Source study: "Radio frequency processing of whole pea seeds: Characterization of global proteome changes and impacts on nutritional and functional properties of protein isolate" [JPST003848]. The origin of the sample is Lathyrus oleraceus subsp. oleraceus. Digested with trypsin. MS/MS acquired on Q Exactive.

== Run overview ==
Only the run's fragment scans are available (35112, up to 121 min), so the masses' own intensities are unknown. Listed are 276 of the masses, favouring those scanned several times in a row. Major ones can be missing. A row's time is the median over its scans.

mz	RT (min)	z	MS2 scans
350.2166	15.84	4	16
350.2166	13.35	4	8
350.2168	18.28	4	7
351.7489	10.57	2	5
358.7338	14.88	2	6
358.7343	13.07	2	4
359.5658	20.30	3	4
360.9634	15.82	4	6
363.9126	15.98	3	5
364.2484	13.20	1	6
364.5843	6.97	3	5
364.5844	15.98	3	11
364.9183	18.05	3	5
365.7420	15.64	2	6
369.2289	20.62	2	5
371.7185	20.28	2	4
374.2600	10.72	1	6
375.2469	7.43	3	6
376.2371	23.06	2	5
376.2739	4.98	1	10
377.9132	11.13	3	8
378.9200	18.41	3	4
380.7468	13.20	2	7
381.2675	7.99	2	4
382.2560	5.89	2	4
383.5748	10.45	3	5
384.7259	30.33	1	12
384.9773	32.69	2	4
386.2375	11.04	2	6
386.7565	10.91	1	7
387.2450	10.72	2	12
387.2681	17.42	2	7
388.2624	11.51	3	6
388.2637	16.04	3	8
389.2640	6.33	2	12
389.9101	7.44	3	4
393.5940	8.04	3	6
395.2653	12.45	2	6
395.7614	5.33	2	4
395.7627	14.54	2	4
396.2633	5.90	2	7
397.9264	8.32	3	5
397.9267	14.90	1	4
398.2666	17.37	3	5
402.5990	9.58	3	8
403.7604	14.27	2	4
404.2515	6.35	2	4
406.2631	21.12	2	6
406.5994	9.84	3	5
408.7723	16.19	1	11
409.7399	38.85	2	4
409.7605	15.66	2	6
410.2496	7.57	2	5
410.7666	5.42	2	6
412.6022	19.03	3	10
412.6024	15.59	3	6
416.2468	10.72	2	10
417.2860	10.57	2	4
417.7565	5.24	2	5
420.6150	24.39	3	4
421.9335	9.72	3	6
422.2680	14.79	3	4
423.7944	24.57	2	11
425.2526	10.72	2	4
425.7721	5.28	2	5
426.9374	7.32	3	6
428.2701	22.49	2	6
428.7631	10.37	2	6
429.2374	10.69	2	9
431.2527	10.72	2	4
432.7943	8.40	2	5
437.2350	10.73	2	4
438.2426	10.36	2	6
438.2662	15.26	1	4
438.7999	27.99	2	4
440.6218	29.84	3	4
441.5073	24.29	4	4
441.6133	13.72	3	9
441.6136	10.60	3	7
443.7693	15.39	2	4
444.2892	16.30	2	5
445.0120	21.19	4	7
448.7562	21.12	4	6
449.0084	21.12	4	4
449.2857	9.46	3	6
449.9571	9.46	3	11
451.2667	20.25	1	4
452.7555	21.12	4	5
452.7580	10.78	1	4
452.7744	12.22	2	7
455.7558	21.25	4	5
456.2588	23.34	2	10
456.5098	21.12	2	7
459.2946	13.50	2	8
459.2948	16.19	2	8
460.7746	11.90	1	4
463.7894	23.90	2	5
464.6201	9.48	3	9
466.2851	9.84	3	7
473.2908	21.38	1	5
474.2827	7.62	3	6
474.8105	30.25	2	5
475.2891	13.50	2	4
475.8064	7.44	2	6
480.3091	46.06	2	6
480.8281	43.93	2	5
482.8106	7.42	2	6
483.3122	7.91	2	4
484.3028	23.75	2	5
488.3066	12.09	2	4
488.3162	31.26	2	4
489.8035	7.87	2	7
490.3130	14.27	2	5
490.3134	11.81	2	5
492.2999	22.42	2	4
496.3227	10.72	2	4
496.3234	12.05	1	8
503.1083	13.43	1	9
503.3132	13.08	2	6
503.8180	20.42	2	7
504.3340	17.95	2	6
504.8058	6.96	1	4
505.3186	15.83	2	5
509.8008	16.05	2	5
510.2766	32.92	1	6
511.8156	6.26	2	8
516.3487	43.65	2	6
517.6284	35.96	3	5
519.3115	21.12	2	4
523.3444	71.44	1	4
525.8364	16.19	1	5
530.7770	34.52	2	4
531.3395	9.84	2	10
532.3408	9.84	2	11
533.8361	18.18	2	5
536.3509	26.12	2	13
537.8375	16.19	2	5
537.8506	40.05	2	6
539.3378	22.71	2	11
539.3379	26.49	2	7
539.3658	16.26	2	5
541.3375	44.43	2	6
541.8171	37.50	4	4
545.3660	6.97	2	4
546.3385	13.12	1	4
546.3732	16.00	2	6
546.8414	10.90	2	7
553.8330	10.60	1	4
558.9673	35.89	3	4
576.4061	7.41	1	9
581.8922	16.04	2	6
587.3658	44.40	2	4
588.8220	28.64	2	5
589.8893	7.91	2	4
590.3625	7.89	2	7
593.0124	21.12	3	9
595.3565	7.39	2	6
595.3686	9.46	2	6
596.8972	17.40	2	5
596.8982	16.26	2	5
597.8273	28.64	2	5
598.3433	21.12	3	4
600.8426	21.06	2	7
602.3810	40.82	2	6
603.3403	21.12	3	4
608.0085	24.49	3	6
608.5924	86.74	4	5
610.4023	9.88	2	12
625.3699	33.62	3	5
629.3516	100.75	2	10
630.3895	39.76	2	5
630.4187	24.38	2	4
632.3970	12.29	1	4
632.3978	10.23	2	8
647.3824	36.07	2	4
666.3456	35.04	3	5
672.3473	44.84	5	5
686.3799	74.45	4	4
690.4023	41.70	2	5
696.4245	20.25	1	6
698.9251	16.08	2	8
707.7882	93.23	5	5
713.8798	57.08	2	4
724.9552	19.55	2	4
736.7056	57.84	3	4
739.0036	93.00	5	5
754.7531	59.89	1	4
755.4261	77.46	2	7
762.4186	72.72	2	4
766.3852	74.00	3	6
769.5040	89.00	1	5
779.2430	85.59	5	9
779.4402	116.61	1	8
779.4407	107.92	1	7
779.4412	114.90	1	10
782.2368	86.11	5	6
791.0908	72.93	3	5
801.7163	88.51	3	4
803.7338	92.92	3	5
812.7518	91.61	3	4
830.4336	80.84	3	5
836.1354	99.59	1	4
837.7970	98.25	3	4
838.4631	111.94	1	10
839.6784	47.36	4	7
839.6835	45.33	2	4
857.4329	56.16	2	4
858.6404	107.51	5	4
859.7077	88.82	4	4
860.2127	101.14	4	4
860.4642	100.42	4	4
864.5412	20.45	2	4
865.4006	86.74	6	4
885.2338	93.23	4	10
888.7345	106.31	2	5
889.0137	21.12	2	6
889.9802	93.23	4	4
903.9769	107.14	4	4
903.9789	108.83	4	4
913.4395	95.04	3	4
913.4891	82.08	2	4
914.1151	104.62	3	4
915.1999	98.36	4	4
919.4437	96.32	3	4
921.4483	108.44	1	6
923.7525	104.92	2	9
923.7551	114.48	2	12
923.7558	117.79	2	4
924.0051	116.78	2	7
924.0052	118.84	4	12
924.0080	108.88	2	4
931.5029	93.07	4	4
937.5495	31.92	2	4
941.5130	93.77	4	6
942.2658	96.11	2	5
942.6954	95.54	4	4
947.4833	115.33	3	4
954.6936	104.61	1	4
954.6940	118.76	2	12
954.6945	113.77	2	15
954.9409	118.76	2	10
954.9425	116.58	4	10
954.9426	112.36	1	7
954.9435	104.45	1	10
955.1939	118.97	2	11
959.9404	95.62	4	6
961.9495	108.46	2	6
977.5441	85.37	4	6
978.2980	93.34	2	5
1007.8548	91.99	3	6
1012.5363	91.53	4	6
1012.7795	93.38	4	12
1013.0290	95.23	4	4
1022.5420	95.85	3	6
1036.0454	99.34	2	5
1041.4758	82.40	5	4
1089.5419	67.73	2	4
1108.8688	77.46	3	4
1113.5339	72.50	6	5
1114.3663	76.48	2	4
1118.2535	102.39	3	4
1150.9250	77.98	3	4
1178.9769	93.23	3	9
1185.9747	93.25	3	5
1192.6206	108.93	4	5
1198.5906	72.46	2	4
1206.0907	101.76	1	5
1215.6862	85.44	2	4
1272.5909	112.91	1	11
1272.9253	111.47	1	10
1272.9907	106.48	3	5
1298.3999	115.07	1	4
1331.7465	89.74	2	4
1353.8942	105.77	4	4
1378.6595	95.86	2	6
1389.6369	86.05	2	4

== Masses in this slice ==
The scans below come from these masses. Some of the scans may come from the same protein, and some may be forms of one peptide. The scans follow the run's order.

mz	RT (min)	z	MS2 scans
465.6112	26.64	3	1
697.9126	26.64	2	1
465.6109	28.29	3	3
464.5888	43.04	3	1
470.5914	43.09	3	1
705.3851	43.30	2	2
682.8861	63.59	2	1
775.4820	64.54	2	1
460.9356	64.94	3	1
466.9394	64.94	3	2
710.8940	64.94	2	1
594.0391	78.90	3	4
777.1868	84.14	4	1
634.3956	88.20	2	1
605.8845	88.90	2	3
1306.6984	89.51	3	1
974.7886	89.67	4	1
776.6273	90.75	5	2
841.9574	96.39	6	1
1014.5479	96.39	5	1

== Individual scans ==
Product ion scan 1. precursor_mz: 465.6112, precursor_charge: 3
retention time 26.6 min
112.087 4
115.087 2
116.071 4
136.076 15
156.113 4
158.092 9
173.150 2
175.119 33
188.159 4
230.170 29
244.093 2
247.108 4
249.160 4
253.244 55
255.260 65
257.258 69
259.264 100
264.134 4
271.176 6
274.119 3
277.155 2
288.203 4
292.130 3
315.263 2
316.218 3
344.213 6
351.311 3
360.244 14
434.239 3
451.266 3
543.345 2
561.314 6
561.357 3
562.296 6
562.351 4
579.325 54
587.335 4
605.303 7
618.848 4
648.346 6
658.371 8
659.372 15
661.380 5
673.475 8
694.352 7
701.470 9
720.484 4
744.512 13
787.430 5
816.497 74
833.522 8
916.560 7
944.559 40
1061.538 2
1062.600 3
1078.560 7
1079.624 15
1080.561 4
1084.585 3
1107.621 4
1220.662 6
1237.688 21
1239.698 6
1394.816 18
Ions assigned: 175.119 is y(1) +R, 288.203 is y(2) +L, 451.266 is y(3) +Y, 579.325 is y(4) +Q, 694.352 is y(5) +N(+0.98), 344.213 is b(1) +(+229.16)-N, 701.470 is b(2) +K(+229.16), 816.497 is b(3) +N(+0.98), 944.559 is b(4) +Q, 1107.621 is b(5) +Y, 158.092 is y(1)-NH3, 271.176 is y(2)-NH3, 434.239 is y(3)-NH3, 561.314 is y(4)-H2O, 562.296 is y(4)-NH3, 316.218 is a(1), 673.475 is a(2), 916.560 is a(4), 1079.624 is a(5), 1394.816 is parent, 112.087 is Imm-R-NH3, 136.076 is Imm-Y, 230.170 is cleaved tag
Possible identities:
* (+229.16)-NK(+229.16)N(+0.98)QYLR (prob. 99%)

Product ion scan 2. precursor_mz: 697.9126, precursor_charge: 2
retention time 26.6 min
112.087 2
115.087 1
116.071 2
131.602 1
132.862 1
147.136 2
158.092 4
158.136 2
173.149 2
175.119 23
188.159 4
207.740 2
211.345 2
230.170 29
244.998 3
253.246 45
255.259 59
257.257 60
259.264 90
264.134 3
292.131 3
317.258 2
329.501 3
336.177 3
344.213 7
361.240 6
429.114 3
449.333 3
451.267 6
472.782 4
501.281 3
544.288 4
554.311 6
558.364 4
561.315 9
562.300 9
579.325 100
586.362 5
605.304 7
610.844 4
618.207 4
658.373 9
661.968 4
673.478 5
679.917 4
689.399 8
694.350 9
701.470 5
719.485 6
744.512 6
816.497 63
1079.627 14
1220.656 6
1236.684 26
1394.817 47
Same neutral mass as scan 1, at another charge and at about the same time. Shared peaks include scan 1's b(1), b(2), b(3), y(1), y(3), y(4) and y(5).
Ions assigned: 175.119 is y(1) +R, 451.267 is y(3) +YL, 579.325 is y(4) +Q, 694.350 is y(5) +N(+0.98), 344.213 is b(1) +(+229.16)-N, 701.470 is b(2) +K(+229.16), 816.497 is b(3) +N(+0.98), 472.782 is b(4)++ +Q, 554.311 is b(5)++ +Y, 158.092 is y(1)-NH3, 561.315 is y(4)-H2O, 562.300 is y(4)-NH3, 673.478 is a(2), 689.399 is parent-NH3++, 1394.817 is parent, 112.087 is Imm-R-NH3, 230.170 is cleaved tag
Possible identities:
* (+229.16)-NK(+229.16)N(+0.98)QYLR (prob. 99%)

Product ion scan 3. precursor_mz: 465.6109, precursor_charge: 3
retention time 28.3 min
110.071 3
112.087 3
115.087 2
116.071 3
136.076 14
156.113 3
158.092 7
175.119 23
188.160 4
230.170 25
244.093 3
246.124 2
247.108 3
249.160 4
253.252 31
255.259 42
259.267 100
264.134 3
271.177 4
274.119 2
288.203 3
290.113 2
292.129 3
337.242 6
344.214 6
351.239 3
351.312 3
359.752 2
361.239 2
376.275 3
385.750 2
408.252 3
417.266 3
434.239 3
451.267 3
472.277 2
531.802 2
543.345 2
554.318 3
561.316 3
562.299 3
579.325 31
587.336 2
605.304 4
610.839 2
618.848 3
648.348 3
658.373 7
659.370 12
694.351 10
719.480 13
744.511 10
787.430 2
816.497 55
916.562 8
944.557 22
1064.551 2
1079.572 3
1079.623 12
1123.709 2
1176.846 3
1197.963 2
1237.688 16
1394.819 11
Same neutral mass as scan 2, at another charge, but 2 min later. Recurring here: scan 2's b(1), b(3), b(5)++, y(1), y(3), y(4) and y(5).
Ions assigned: 175.119 is y(1) +R, 288.203 is y(2) +L, 451.267 is y(3) +Y, 579.325 is y(4) +Q, 694.351 is y(5) +N(+0.98), 344.214 is b(1) +(+229.16)-N, 351.239 is b(2)++ +K(+229.16), 816.497 is b(3) +N(+0.98), 944.557 is b(4) +Q, 554.318 is b(5)++ +Y, 158.092 is y(1)-NH3, 271.177 is y(2)-NH3, 434.239 is y(3)-NH3, 561.316 is y(4)-H2O, 562.299 is y(4)-NH3, 916.562 is a(4), 1394.819 is parent, 112.087 is Imm-R-NH3, 136.076 is Imm-Y, 230.170 is cleaved tag
Possible identities:
* (+229.16)-NK(+229.16)N(+0.98)QYLR (prob. 99%)

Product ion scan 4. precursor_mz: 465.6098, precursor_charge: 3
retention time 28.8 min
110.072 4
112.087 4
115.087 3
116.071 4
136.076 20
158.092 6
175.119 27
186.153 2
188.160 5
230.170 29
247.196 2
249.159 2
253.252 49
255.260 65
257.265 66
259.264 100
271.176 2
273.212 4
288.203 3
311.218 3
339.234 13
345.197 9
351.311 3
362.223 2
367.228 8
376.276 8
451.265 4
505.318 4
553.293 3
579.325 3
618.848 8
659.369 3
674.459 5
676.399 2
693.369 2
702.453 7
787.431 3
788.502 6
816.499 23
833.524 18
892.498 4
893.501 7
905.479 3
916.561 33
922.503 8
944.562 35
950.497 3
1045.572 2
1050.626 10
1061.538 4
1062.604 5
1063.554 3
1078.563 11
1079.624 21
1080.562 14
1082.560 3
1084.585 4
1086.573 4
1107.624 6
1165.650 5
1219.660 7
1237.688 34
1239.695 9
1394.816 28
Same neutral mass as scan 2, at another charge, but 2 min later. A modification may sit on another residue here, which would move the fragments between the two sites. Shared peaks include that scan's b(3), y(1), y(3) and y(4).
Ions assigned: 175.119 is y(1) +R, 288.203 is y(2) +L, 451.265 is y(3) +Y, 579.325 is y(4) +Q, 693.369 is y(5) +N, 1050.626 is y(6) +K(+229.16), 345.197 is b(1) +(+229.16)-N(+0.98), 702.453 is b(2) +K(+229.16), 816.499 is b(3) +N, 944.562 is b(4) +Q, 1107.624 is b(5) +Y, 158.092 is y(1)-NH3, 271.176 is y(2)-NH3, 674.459 is a(2), 788.502 is a(3), 916.561 is a(4), 1079.624 is a(5), 1394.816 is parent, 112.087 is Imm-R-NH3, 136.076 is Imm-Y, 230.170 is cleaved tag
Possible identities:
* (+229.16)-N(+0.98)K(+229.16)NQYLR (prob. 99%)

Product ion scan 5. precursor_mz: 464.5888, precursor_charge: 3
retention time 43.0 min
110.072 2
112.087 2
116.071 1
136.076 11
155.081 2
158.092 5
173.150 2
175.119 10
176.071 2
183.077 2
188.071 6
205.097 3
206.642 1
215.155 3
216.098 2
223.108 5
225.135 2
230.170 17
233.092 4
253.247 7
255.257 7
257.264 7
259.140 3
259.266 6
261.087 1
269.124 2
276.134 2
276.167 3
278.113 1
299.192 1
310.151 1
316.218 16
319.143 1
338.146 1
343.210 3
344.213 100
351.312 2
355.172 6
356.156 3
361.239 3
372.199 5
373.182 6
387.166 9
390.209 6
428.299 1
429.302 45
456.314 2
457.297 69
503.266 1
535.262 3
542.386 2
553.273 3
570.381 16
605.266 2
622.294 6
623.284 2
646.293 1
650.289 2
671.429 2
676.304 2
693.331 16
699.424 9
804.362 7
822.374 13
Ions assigned: 175.119 is y(1) +R, 276.167 is y(2) +T, 390.209 is y(3) +N, 553.273 is y(4) +Y, 622.294 is y(5) +S(-18.01), 693.331 is y(6) +A, 822.374 is y(7) +E, 344.213 is b(1) +(+229.16)-N, 457.297 is b(2) +I, 570.381 is b(3) +L, 699.424 is b(4) +E, 158.092 is y(1)-NH3, 259.140 is y(2)-NH3, 372.199 is y(3)-H2O, 373.182 is y(3)-NH3, 535.262 is y(4)-H2O, 605.266 is y(5)-NH3, 676.304 is y(6)-NH3, 804.362 is y(7)-H2O, 316.218 is a(1), 429.302 is a(2), 542.386 is a(3), 671.429 is a(4), 205.097 is int(S(-18.01)Y-CO), 216.098 is int(NT), 233.092 is int(S(-18.01)Y), 278.113 is int(YN), 112.087 is Imm-R-NH3, 136.076 is Imm-Y, 230.170 is cleaved tag
Possible identities:
* (+229.16)-NILEAS(-18.01)YNTR (prob. 90%)

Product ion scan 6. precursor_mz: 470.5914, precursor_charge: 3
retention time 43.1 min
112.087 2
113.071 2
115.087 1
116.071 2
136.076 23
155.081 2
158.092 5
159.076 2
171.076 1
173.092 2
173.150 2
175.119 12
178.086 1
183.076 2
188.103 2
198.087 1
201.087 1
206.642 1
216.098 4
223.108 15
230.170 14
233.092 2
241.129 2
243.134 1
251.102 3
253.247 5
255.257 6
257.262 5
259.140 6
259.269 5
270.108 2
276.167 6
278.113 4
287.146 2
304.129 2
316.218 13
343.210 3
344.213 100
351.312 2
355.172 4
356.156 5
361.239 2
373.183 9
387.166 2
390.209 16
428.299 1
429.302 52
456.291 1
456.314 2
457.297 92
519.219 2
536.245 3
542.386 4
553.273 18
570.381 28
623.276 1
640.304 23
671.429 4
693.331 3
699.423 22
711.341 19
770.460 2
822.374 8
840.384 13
Relative to scan 5, this peptide measures about 18.01 Da heavier. Shared peaks include scan 5's b(1), b(2), b(3), b(4), y(1), y(2), y(3) and y(4). Moved by the same mass: scan 5's y(5) to 640.304, y(6) to 711.341, y(7) to 840.384.
Ions assigned: 175.119 is y(1) +R, 276.167 is y(2) +T, 390.209 is y(3) +N, 553.273 is y(4) +Y, 640.304 is y(5) +S, 711.341 is y(6) +A, 840.384 is y(7) +E, 344.213 is b(1) +(+229.16)-N, 457.297 is b(2) +I, 570.381 is b(3) +L, 699.423 is b(4) +E, 770.460 is b(5) +A, 158.092 is y(1)-NH3, 259.140 is y(2)-NH3, 373.183 is y(3)-NH3, 536.245 is y(4)-NH3, 623.276 is y(5)-NH3, 693.331 is y(6)-H2O, 822.374 is y(7)-H2O, 316.218 is a(1), 429.302 is a(2), 542.386 is a(3), 671.429 is a(4), 159.076 is int(AS), 173.092 is int(EA-CO), 183.076 is int(EA-H2O), 188.103 is int(NT-CO), 198.087 is int(NT-H2O), 201.087 is int(EA), 216.098 is int(NT), 223.108 is int(SY-CO), 233.092 is int(SY-H2O), 243.134 is int(LE), 251.102 is int(SY), 278.113 is int(YN), 112.087 is Imm-R-NH3, 136.076 is Imm-Y, 230.170 is cleaved tag
Possible identities:
* (+229.16)-NILEASYNTR (prob. 99%)

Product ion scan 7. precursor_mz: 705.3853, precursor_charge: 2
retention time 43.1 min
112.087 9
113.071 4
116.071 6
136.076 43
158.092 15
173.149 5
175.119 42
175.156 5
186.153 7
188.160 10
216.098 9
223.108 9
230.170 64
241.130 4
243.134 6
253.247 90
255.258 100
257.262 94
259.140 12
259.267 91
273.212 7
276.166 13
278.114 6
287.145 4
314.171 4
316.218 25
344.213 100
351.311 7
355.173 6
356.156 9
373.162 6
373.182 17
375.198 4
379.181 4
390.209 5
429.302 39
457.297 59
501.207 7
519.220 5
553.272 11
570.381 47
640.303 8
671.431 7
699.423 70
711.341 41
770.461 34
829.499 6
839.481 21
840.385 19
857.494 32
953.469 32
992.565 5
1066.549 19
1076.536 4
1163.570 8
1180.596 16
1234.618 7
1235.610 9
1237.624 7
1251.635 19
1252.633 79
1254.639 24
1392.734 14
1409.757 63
The same neutral mass as scan 6, in a different charge state and at about the same time. Shared peaks include scan 6's b(5), y(1), y(2), y(3), y(4), y(5), y(6) and y(7).
Ions assigned: 175.119 is y(1) +R, 276.166 is y(2) +T, 390.209 is y(3) +N, 553.272 is y(4) +Y, 640.303 is y(5) +S, 711.341 is y(6) +A, 840.385 is y(7) +E, 953.469 is y(8) +L, 1066.549 is y(9) +I, 344.213 is b(1) +(+229.16)-N, 457.297 is b(2) +I, 570.381 is b(3) +L, 699.423 is b(4) +E, 770.461 is b(5) +A, 857.494 is b(6) +S, 158.092 is y(1)-NH3, 259.140 is y(2)-NH3, 373.182 is y(3)-NH3, 839.481 is b(6)-H2O, 316.218 is a(1), 429.302 is a(2), 671.431 is a(4), 829.499 is a(6), 1409.757 is parent, 216.098 is int(NT), 243.134 is int(LE), 278.114 is int(YN), 314.171 is int(LEA), 112.087 is Imm-R-NH3, 136.076 is Imm-Y, 230.170 is cleaved tag
Possible identities:
* (+229.16)-NILEASYNTR (prob. 99%)

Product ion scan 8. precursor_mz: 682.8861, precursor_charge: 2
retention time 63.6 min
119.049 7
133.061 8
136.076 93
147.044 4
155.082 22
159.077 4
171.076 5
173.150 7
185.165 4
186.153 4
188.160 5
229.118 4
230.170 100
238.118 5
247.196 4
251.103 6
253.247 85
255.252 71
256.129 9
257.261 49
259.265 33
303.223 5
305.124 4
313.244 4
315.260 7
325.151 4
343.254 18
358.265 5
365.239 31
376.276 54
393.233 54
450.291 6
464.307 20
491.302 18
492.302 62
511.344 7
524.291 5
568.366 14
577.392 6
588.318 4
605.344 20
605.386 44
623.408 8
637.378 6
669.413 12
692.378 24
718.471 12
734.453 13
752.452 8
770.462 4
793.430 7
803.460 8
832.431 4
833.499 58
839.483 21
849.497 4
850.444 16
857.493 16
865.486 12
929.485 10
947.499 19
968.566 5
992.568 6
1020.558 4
Ions assigned: 133.061 is y(1) +N, 343.254 is b(1) +(+229.16)-I, 511.344 is b(3) +PA, 568.366 is b(4) +G, 669.413 is b(5) +T, 770.462 is b(6) +T, 857.493 is b(7) +S, 1020.558 is b(8) +Y, 752.452 is b(6)-H2O, 839.483 is b(7)-H2O, 315.260 is a(1), 992.568 is a(8), 136.076 is Imm-Y, 230.170 is cleaved tag
Possible identities:
* (+229.16)-IPAGTTSYLVN (prob. 45%)
* (+229.16)-LPAGTTSYLVN (prob. 45%)

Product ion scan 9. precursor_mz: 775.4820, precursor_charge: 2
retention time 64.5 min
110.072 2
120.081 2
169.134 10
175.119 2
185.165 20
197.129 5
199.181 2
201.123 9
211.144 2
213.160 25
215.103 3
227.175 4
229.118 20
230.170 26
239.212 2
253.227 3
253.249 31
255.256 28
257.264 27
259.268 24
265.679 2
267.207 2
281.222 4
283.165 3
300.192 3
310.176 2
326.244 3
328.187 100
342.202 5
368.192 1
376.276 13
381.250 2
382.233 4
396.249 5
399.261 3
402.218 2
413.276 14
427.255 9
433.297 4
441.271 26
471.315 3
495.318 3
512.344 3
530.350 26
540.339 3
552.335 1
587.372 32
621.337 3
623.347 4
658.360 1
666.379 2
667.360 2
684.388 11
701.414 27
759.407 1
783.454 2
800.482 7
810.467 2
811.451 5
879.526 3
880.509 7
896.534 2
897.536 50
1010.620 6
Ions assigned: 376.276 is y(1) +K(+229.16), 433.297 is y(2) +G, 530.350 is y(3) +P, 587.372 is y(4) +G, 701.414 is y(5) +N, 800.482 is y(6) +V, 897.536 is y(7) +P, 1010.620 is y(8) +I, 213.160 is b(2) +LV, 328.187 is b(3) +D, 441.271 is b(4) +L, 540.339 is b(5) +V, 684.388 is y(5)-NH3, 783.454 is y(6)-NH3, 880.509 is y(7)-NH3, 310.176 is b(3)-H2O, 185.165 is a(2), 300.192 is a(3), 413.276 is a(4), 512.344 is a(5), 169.134 is int(PV-CO), 197.129 is int(PV), 201.123 is int(DL-CO), 211.144 is int(IP), 215.103 is int(VD), 229.118 is int(DL), 326.244 is int(LVI), 368.192 is int(PVNG), 427.255 is int(VDLV), 230.170 is cleaved tag
Possible identities:
* LVDLVIPVNGPGK(+229.16) (prob. 99%)

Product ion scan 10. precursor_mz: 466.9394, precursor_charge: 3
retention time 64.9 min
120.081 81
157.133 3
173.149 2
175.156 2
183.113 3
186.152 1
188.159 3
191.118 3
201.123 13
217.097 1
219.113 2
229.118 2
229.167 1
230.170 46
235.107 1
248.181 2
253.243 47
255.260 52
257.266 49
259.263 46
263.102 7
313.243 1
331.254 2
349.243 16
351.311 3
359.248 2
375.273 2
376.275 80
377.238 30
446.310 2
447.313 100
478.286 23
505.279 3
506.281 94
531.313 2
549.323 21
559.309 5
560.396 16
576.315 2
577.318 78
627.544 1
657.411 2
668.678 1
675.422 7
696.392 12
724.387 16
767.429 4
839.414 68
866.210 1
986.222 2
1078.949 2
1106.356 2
Ions assigned: 376.275 is y(1) +K(+229.16), 447.313 is y(2) +A, 560.396 is y(3) +L, 675.422 is y(4) +D, 377.238 is b(1) +(+229.16)-F, 506.281 is b(2) +E, 577.318 is b(3) +A, 724.387 is b(4) +F, 839.414 is b(5) +D, 359.248 is y(1)-NH3, 657.411 is y(4)-H2O, 559.309 is b(3)-H2O, 349.243 is a(1), 478.286 is a(2), 549.323 is a(3), 696.392 is a(4), 191.118 is int(AF-CO), 201.123 is int(DL-CO), 219.113 is int(AF), 229.118 is int(DL), 235.107 is int(FD-CO), 263.102 is int(FD), 120.081 is Imm-F, 230.170 is cleaved tag
Possible identities:
* (+229.16)-FEAFDLAK(+229.16) (prob. 99%)

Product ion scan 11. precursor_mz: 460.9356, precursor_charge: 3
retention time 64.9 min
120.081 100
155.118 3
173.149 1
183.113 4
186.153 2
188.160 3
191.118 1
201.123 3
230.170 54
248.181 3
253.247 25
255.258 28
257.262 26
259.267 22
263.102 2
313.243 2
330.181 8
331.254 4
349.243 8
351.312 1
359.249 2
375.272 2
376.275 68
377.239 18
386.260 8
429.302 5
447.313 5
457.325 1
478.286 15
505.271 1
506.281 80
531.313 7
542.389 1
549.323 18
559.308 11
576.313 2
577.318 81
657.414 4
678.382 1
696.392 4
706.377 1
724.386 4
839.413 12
Ions assigned: no assignments
Possible identities: none found

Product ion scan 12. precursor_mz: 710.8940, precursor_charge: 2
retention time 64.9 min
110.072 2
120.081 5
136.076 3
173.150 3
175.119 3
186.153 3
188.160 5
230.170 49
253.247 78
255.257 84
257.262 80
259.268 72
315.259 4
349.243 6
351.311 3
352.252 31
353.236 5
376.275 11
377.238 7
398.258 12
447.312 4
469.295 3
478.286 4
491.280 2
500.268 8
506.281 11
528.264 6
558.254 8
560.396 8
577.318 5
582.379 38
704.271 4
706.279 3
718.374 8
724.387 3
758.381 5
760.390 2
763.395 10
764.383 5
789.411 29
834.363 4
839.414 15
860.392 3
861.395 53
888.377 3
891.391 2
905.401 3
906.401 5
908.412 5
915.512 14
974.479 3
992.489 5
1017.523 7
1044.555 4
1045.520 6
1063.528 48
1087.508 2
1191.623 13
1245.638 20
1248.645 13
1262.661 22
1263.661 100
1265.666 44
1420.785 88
Ions assigned: 376.275 is y(1) +K(+229.16), 447.312 is y(2) +A, 560.396 is y(3) +L, 915.512 is y(6) +AFD(+21.98), 1044.555 is y(7) +E, 377.238 is b(1) +(+229.16)-F, 506.281 is b(2) +E, 577.318 is b(3) +A, 724.387 is b(4) +F, 861.395 is b(5) +D(+21.98), 974.479 is b(6) +L, 1045.520 is b(7) +A, 349.243 is a(1), 478.286 is a(2), 1017.523 is a(7), 1420.785 is parent, 120.081 is Imm-F, 230.170 is cleaved tag
Possible identities:
* (+229.16)-FEAFDLAK(+229.16) with a sodium ion in place of a proton (+21.982 Da); the site is not settled (prob. 40%)

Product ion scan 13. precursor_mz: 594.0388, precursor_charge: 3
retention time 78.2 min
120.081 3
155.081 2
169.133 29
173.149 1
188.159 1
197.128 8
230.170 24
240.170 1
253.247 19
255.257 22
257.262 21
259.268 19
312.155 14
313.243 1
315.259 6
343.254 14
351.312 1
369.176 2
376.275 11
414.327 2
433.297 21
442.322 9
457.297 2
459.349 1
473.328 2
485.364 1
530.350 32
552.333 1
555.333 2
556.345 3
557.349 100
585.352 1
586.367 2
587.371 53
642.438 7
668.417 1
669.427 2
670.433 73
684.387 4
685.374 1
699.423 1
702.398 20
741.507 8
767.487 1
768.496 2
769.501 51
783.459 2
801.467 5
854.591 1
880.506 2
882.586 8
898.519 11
Compared with scan 9, this peptide measures about 230.15 Da heavier. Shared peaks include that scan's y(1), y(2), y(3) and y(4).
Ions assigned: 376.275 is y(1) +K(+229.16), 433.297 is y(2) +G, 530.350 is y(3) +P, 587.371 is y(4) +G, 702.398 is y(5) +N(+0.98), 801.467 is y(6) +V, 898.519 is y(7) +P, 343.254 is b(1) +(+229.16)-L, 442.322 is b(2) +V, 557.349 is b(3) +D, 670.433 is b(4) +L, 769.501 is b(5) +V, 882.586 is b(6) +I, 685.374 is y(5)-NH3, 315.259 is a(1), 414.327 is a(2), 642.438 is a(4), 741.507 is a(5), 854.591 is a(6), 155.081 is int(GP), 169.133 is int(PV-CO), 197.128 is int(PV), 312.155 is int(PVN(+0.98)), 369.176 is int(PVN(+0.98)G), 230.170 is cleaved tag
Possible identities:
* (+229.16)-LVDLVIPVN(+0.98)GPGK(+229.16) (prob. 99%)

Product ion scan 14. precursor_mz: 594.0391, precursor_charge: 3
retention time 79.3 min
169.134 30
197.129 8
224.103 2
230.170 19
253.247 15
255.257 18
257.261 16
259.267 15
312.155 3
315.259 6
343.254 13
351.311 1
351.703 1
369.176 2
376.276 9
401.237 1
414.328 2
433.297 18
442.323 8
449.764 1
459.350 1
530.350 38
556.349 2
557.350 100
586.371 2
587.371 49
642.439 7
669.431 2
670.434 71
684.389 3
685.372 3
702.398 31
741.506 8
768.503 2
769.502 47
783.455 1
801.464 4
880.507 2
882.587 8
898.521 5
The same precursor as scan 13. Shared peaks include that scan's b(6), y(1), y(2), y(3), y(4), y(5), y(6) and y(7).
Ions assigned: 376.276 is y(1) +K(+229.16), 433.297 is y(2) +G, 530.350 is y(3) +P, 587.371 is y(4) +G, 702.398 is y(5) +N(+0.98), 351.703 is y(5)++, 801.464 is y(6) +V, 401.237 is y(6)++, 898.521 is y(7) +P, 449.764 is y(7)++, 343.254 is b(1) +(+229.16)-L, 442.323 is b(2) +V, 557.350 is b(3) +D, 670.434 is b(4) +L, 769.502 is b(5) +V, 882.587 is b(6) +I, 685.372 is y(5)-NH3, 315.259 is a(1), 414.328 is a(2), 642.439 is a(4), 741.506 is a(5), 169.134 is int(PV-CO), 197.129 is int(PV), 312.155 is int(PVN(+0.98)), 369.176 is int(PVN(+0.98)G), 230.170 is cleaved tag
Possible identities:
* (+229.16)-LVDLVIPVN(+0.98)GPGK(+229.16) (prob. 99%)

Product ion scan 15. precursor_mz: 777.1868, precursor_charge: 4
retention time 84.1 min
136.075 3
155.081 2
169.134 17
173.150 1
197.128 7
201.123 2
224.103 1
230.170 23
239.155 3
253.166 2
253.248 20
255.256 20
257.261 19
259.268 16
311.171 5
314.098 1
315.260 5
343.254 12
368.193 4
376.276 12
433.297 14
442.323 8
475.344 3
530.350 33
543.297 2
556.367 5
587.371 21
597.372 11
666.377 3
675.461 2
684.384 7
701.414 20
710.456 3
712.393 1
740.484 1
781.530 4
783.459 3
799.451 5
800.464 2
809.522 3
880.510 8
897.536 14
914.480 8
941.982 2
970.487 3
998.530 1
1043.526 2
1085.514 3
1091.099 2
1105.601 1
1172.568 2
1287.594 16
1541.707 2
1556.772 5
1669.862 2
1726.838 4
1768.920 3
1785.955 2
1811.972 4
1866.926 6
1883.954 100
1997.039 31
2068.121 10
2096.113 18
Relative to scan 9, the neutral mass is about 1555.77 Da heavier. Shared peaks include that scan's y(1), y(2), y(3), y(4), y(5) and y(7). Shifted by that mass: scan 9's b(2) to 1768.920 (b(13) here), b(3) to 1883.954 (b(14) here), b(4) to 1997.039 (b(15) here), b(5) to 2096.113 (b(16) here).
Ions assigned: 376.276 is y(1) +K(+229.16), 433.297 is y(2) +G, 530.350 is y(3) +P, 587.371 is y(4) +G, 701.414 is y(5) +N, 897.536 is y(7) +PV, 343.254 is b(1) +(+229.16)-L, 442.323 is b(2) +V, 556.367 is b(3) +N, 799.451 is b(5) +QD, 914.480 is b(6) +D, 1043.526 is b(7) +E, 1172.568 is b(8) +E, 1287.594 is b(9) +D, 1556.772 is b(11) +LR, 1669.862 is b(12) +L, 1768.920 is b(13) +V, 1883.954 is b(14) +D, 1997.039 is b(15) +L, 2096.113 is b(16) +V, 684.384 is y(5)-NH3, 783.459 is y(6)-NH3, 880.510 is y(7)-NH3, 1866.926 is b(14)-NH3, 315.260 is a(1), 2068.121 is a(16), 155.081 is int(GP), 169.134 is int(PV-CO), 197.128 is int(PV), 311.171 is int(PVN), 368.193 is int(PVNG), 230.170 is cleaved tag
Possible identities:
* (+229.16)-LVNQDDEEDLRLVDLVIPVNGPGK(+229.16) (prob. 99%)

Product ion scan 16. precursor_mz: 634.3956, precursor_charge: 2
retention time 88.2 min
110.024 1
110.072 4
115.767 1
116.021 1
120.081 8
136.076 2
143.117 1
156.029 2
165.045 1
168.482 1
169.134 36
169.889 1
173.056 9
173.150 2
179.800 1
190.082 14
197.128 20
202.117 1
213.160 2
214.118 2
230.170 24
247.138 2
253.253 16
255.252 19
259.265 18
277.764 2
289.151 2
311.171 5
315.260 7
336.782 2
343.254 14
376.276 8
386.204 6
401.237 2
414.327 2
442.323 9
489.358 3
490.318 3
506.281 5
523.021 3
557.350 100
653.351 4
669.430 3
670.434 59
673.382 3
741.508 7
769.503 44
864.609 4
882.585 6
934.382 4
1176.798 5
Compared with scan 13, this peptide measures about 512.32 Da lighter. Shared peaks include that scan's b(1), b(2), b(3), b(4), b(5) and b(6). Moved by the same mass: that scan's y(5) to 190.082 (y(2) here), y(6) to 289.151 (y(3) here), y(7) to 386.204 (y(4) here).
Ions assigned: 190.082 is y(2) +NG, 289.151 is y(3) +V, 386.204 is y(4) +P, 343.254 is b(1) +(+229.16)-L, 442.323 is b(2) +V, 557.350 is b(3) +D, 670.434 is b(4) +L, 769.503 is b(5) +V, 882.585 is b(6) +I, 173.056 is y(2)-NH3, 315.260 is a(1), 414.327 is a(2), 741.508 is a(5), 169.134 is int(PV-CO), 197.128 is int(PV), 213.160 is int(LV), 214.118 is int(VN), 311.171 is int(PVN), 230.170 is cleaved tag
Possible identities:
* (+229.16)-LVDLVIPVNG (prob. 99%)

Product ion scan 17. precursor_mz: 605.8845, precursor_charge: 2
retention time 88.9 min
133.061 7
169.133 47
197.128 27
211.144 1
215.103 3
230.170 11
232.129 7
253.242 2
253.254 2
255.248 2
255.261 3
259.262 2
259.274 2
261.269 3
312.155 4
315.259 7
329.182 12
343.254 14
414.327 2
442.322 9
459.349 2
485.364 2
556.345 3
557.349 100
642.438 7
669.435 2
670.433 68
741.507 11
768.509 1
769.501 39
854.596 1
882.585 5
Compared with scan 16, the neutral mass is about 57.02 Da lighter. Shared peaks include scan 16's b(1), b(2), b(3), b(4), b(5) and b(6). Shifted by that mass: scan 16's y(2) to 133.061 (y(1) here), y(3) to 232.129 (y(2) here), y(4) to 329.182 (y(3) here).
Ions assigned: 133.061 is y(1) +N, 232.129 is y(2) +V, 329.182 is y(3) +P, 343.254 is b(1) +(+229.16)-L, 442.322 is b(2) +V, 557.349 is b(3) +D, 670.433 is b(4) +L, 769.501 is b(5) +V, 882.585 is b(6) +I, 215.103 is y(2)-NH3, 312.155 is y(3)-NH3, 315.259 is a(1), 414.327 is a(2), 642.438 is a(4), 741.507 is a(5), 854.596 is a(6), 169.133 is int(PV-CO), 197.128 is int(PV), 211.144 is int(IP), 230.170 is cleaved tag
Possible identities:
* (+229.16)-LVDLVIPVN (prob. 99%)

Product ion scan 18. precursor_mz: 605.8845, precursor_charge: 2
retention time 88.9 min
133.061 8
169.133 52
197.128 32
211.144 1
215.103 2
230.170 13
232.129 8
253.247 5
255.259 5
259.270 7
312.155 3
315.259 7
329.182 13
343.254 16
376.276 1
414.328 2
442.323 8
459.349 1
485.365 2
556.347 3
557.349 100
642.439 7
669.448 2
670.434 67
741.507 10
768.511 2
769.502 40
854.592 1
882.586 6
The same precursor as scan 17 and at about the same time. Shared peaks include scan 17's b(2), b(3), b(4), b(5), b(6), y(1), y(2) and y(3).
Ions assigned: 133.061 is y(1) +N, 232.129 is y(2) +V, 329.182 is y(3) +P, 343.254 is b(1) +(+229.16)-L, 442.323 is b(2) +V, 557.349 is b(3) +D, 670.434 is b(4) +L, 769.502 is b(5) +V, 882.586 is b(6) +I, 215.103 is y(2)-NH3, 312.155 is y(3)-NH3, 315.259 is a(1), 414.328 is a(2), 642.439 is a(4), 741.507 is a(5), 854.592 is a(6), 169.133 is int(PV-CO), 197.128 is int(PV), 211.144 is int(IP), 230.170 is cleaved tag
Possible identities:
* (+229.16)-LVDLVIPVN (prob. 99%)

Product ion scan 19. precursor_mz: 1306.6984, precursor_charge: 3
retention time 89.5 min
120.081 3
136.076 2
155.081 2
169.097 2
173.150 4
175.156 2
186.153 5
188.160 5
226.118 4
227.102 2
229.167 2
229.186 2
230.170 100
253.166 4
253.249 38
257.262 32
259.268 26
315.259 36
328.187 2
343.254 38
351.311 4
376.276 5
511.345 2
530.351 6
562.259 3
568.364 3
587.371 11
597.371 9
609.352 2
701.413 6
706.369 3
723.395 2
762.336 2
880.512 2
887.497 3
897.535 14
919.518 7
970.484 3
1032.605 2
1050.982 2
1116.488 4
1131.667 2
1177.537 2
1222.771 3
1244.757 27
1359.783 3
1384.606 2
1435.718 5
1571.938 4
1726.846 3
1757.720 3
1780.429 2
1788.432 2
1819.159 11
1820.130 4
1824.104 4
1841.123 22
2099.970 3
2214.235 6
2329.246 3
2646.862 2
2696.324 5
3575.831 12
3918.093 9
Ions assigned: 376.276 is y(1) +K(+229.16), 530.351 is y(3) +PG, 587.371 is y(4) +G, 701.413 is y(5) +N, 897.535 is y(7) +PV, 1222.771 is y(10) +LVI, 1359.783 is y(11) +D(+21.98), 1571.938 is y(13) +LV, 1841.123 is y(15) +LR, 2214.235 is y(18) +EED, 2329.246 is y(19) +D, 3575.831 is y(31), 1788.432 is y(31)++, 343.254 is b(1) +(+229.16)-L, 511.345 is b(3) +PA, 568.364 is b(4) +G, 2696.324 is b(22), 880.512 is y(7)-NH3, 1824.104 is y(15)-NH3, 315.259 is a(1), 3918.093 is parent, 226.118 is int(PAG), 136.076 is Imm-Y, 230.170 is cleaved tag
Possible identities:
* (+229.16)-LPAGTTSYLVNQDDEEDLRLVDLVIPVNGPGK(+229.16), carrying a sodium ion in place of a proton (+21.982 Da) at an undetermined site (prob. 40%)

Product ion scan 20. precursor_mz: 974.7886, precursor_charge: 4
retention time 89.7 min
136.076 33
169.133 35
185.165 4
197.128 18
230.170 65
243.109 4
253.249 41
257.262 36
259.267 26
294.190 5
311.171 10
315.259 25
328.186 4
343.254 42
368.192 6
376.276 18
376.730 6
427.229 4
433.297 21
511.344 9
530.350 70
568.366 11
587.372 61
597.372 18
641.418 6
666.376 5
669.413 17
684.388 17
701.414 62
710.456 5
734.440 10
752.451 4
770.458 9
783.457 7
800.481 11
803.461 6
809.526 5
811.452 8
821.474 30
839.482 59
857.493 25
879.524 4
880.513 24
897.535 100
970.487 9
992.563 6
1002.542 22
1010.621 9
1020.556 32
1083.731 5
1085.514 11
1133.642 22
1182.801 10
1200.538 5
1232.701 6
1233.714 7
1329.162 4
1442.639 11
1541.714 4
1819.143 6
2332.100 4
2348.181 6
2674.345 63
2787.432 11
Against scan 15, the neutral mass is about 790.41 Da heavier. The peaks in common include scan 15's b(1), y(1), y(2), y(3), y(4), y(5) and y(7). Moved by the same mass: that scan's b(14) to 2674.345 (b(22) here), b(15) to 2787.432 (b(23) here).
Ions assigned: 376.276 is y(1) +K(+229.16), 433.297 is y(2) +G, 530.350 is y(3) +P, 587.372 is y(4) +G, 294.190 is y(4)++, 701.414 is y(5) +N, 800.481 is y(6) +V, 897.535 is y(7) +P, 1010.621 is y(8) +I, 1819.143 is y(15), 343.254 is b(1) +(+229.16)-L, 511.344 is b(3) +PA, 568.366 is b(4) +G, 669.413 is b(5) +T, 770.458 is b(6) +T, 857.493 is b(7) +S, 1020.556 is b(8) +Y, 1133.642 is b(9) +L, 1232.701 is b(10) +V, 2674.345 is b(22), 2787.432 is b(23) +L, 684.388 is y(5)-NH3, 783.457 is y(6)-NH3, 880.513 is y(7)-NH3, 752.451 is b(6)-H2O, 839.482 is b(7)-H2O, 1002.542 is b(8)-H2O, 1329.162 is b(22)-NH3++, 315.259 is a(1), 641.418 is a(5), 992.563 is a(8), 169.133 is int(PV-CO), 197.128 is int(PV), 243.109 is int(NQ), 311.171 is int(PVN), 328.186 is int(LVD), 368.192 is int(PVNG), 136.076 is Imm-Y, 230.170 is cleaved tag, 1233.714 is b(10) 13C
Possible identities:
* (+229.16)-LPAGTTSYLVNQDDEEDLRLVDLVIPVNGPGK(+229.16) (prob. 90%)

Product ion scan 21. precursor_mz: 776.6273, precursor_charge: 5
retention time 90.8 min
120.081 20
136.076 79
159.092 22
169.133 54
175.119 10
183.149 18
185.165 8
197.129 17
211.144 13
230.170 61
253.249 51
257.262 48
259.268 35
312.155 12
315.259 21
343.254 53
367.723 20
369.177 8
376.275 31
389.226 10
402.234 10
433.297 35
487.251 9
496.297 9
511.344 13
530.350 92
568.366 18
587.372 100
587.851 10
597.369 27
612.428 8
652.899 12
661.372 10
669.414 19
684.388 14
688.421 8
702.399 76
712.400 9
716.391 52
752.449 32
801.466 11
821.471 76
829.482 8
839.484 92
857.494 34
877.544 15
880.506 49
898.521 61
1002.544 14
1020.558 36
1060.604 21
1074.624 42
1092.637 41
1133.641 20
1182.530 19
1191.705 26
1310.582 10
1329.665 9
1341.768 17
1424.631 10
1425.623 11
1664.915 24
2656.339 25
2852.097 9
Ions assigned: 376.275 is y(1) +K(+229.16), 433.297 is y(2) +G, 530.350 is y(3) +P, 587.372 is y(4) +G, 684.388 is y(5) +N(-17.03), 880.506 is y(7) +PV, 343.254 is b(1) +(+229.16)-L, 511.344 is b(3) +PA, 568.366 is b(4) +G, 669.414 is b(5) +T, 857.494 is b(7) +TS, 1020.558 is b(8) +Y, 1133.641 is b(9) +L, 752.449 is b(6)-H2O, 839.484 is b(7)-H2O, 1002.544 is b(8)-H2O, 2656.339 is b(22)-H2O, 315.259 is a(1), 169.133 is int(PV-CO), 183.149 is int(IP-CO), 197.129 is int(PV), 211.144 is int(IP), 136.076 is Imm-Y, 230.170 is cleaved tag
Possible identities:
* (+229.16)-LPAGTTSYLVNQDDEEDLRLVDLVIPVN(-17.03)GPGK(+229.16) (prob. 40%)

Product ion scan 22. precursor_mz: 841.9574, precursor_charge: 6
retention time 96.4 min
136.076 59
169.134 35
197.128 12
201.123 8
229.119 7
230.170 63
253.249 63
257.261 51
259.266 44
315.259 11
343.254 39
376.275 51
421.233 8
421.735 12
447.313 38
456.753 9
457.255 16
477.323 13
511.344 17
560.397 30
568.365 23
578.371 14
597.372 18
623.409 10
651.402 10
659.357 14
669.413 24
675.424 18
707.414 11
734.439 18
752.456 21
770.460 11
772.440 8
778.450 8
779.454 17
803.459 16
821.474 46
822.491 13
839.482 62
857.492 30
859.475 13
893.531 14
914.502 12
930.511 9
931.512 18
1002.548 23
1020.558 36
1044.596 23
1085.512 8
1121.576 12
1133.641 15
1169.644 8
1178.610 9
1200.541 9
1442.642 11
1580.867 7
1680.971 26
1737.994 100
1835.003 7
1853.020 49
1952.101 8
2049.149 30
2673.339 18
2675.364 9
Against scan 20, the neutral mass is about 1150.58 Da heavier. The peaks in common include that scan's b(3), b(4), b(5), b(6), b(7), b(8), b(9) and y(1).
Ions assigned: 376.275 is y(1) +K(+229.16), 447.313 is y(2) +A, 560.397 is y(3) +L, 675.424 is y(4) +D, 822.491 is y(5) +F, 893.531 is y(6) +A, 1169.644 is y(8) +FE, 1680.971 is y(11) +PGK(+229.16), 1737.994 is y(12) +G, 343.254 is b(1) +(+229.16)-L, 511.344 is b(3) +PA, 568.365 is b(4) +G, 669.413 is b(5) +T, 770.460 is b(6) +T, 857.492 is b(7) +S, 1020.558 is b(8) +Y, 1133.641 is b(9) +L, 1835.003 is y(13)-NH3, 651.402 is b(5)-H2O, 752.456 is b(6)-H2O, 839.482 is b(7)-H2O, 1002.548 is b(8)-H2O, 315.259 is a(1), 169.134 is int(PV-CO), 197.128 is int(PV), 201.123 is int(DL-CO), 229.119 is int(DL), 136.076 is Imm-Y, 230.170 is cleaved tag
Possible identities:
* (+229.16)-LPAGTTSYLVNQDDEEDLRLVDLVIPVNGPGK(+229.16)FEAFDLAK(+229.16) (prob. 90%)

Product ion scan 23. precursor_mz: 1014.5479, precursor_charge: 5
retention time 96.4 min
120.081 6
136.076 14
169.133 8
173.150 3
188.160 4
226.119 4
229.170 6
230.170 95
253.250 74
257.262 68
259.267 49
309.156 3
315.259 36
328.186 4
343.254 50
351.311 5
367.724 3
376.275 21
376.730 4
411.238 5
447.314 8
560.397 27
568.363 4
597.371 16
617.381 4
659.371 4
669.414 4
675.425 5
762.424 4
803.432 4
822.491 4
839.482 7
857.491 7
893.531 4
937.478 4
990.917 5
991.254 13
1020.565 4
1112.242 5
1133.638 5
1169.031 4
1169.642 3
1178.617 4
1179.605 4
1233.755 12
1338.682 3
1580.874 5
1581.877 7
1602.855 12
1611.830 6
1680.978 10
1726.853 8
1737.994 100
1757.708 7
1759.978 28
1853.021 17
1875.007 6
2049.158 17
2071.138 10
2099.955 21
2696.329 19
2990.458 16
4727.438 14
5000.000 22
Ions assigned: 376.275 is y(1) +K(+229.16), 447.314 is y(2) +A, 560.397 is y(3) +L, 675.425 is y(4) +D, 822.491 is y(5) +F, 893.531 is y(6) +A, 1169.642 is y(8) +FE, 1680.978 is y(11) +PGK(+229.16), 1737.994 is y(12) +G, 343.254 is b(1) +(+229.16)-L, 568.363 is b(4) +PAG, 669.414 is b(5) +T, 857.491 is b(7) +TS, 1020.565 is b(8) +Y, 1133.638 is b(9) +L, 1611.830 is b(13), 1726.853 is b(14) +D, 2099.955 is b(17) +EED, 2696.329 is b(22), 839.482 is b(7)-H2O, 315.259 is a(1), 226.119 is int(PAG), 328.186 is int(LVD), 120.081 is Imm-F, 136.076 is Imm-Y, 230.170 is cleaved tag
Possible identities:
* (+229.16)-LPAGTTSYLVNQDDEEDLRLVDLVIPVNGPGK(+229.16)FEAFDLAK(+229.16) + a sodium ion in place of a proton (+21.982 Da) (site open) (prob. 40%)

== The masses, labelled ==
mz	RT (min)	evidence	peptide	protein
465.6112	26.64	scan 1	(+229.16)-NK(+229.16)N(+0.98)QYLR	cvc (or a close relative)
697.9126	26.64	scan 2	(+229.16)-NK(+229.16)N(+0.98)QYLR	cvc (or a close relative)
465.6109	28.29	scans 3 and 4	(+229.16)-N(+0.98)K(+229.16)NQYLR	cvc (or a close relative)
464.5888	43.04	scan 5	(+229.16)-NILEAS(-18.01)YNTR	cvc
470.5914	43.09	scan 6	(+229.16)-NILEASYNTR	cvc
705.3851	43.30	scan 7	(+229.16)-NILEASYNTR	cvc
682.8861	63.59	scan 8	(+229.16)-IPAGTTSYLVN (I or L uncertain)	cvc (or a close relative)
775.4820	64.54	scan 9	LVDLVIPVNGPGK(+229.16)	cvc
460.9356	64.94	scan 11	not assigned	-
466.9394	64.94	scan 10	(+229.16)-FEAFDLAK(+229.16)	cvc
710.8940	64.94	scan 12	(+229.16)-FEAFDLAK(+229.16) plus a sodium ion in place of a proton (+21.982 Da), site not determined (only a guess)	cvc, if the peptide is right
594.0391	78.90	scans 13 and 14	(+229.16)-LVDLVIPVN(+0.98)GPGK(+229.16)	cvc
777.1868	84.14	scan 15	(+229.16)-LVNQDDEEDLRLVDLVIPVNGPGK(+229.16)	cvc
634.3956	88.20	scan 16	(+229.16)-LVDLVIPVNG	cvc
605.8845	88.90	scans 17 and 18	(+229.16)-LVDLVIPVN	cvc
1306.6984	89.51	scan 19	(+229.16)-LPAGTTSYLVNQDDEEDLRLVDLVIPVNGPGK(+229.16) and a sodium ion in place of a proton (+21.982 Da), position not fixed by the fragments (only a guess)	cvc, if the peptide is right
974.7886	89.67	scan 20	(+229.16)-LPAGTTSYLVNQDDEEDLRLVDLVIPVNGPGK(+229.16)	cvc
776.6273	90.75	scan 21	(+229.16)-LPAGTTSYLVNQDDEEDLRLVDLVIPVN(-17.03)GPGK(+229.16) (only a guess)	cvc, if the peptide is right
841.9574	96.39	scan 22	(+229.16)-LPAGTTSYLVNQDDEEDLRLVDLVIPVNGPGK(+229.16)FEAFDLAK(+229.16)	cvc
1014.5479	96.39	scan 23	(+229.16)-LPAGTTSYLVNQDDEEDLRLVDLVIPVNGPGK(+229.16)FEAFDLAK(+229.16) and a sodium ion in place of a proton (+21.982 Da), position not fixed by the fragments (only a guess)	cvc, if the peptide is right

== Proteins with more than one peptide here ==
- Scans 1, 2, 3, 4, 5, 6, 7, 8, 9, 10, 13, 14, 15, 16, 17, 18, 20 and 22: 10 peptides of Convicilin (cvc, Q9M3X6). These scans cover residues 294-340 and 345-354 of its 613 residues. 2 of the peptides could also come from a close relative. Scans 12, 19, 21 and 23 may belong here too.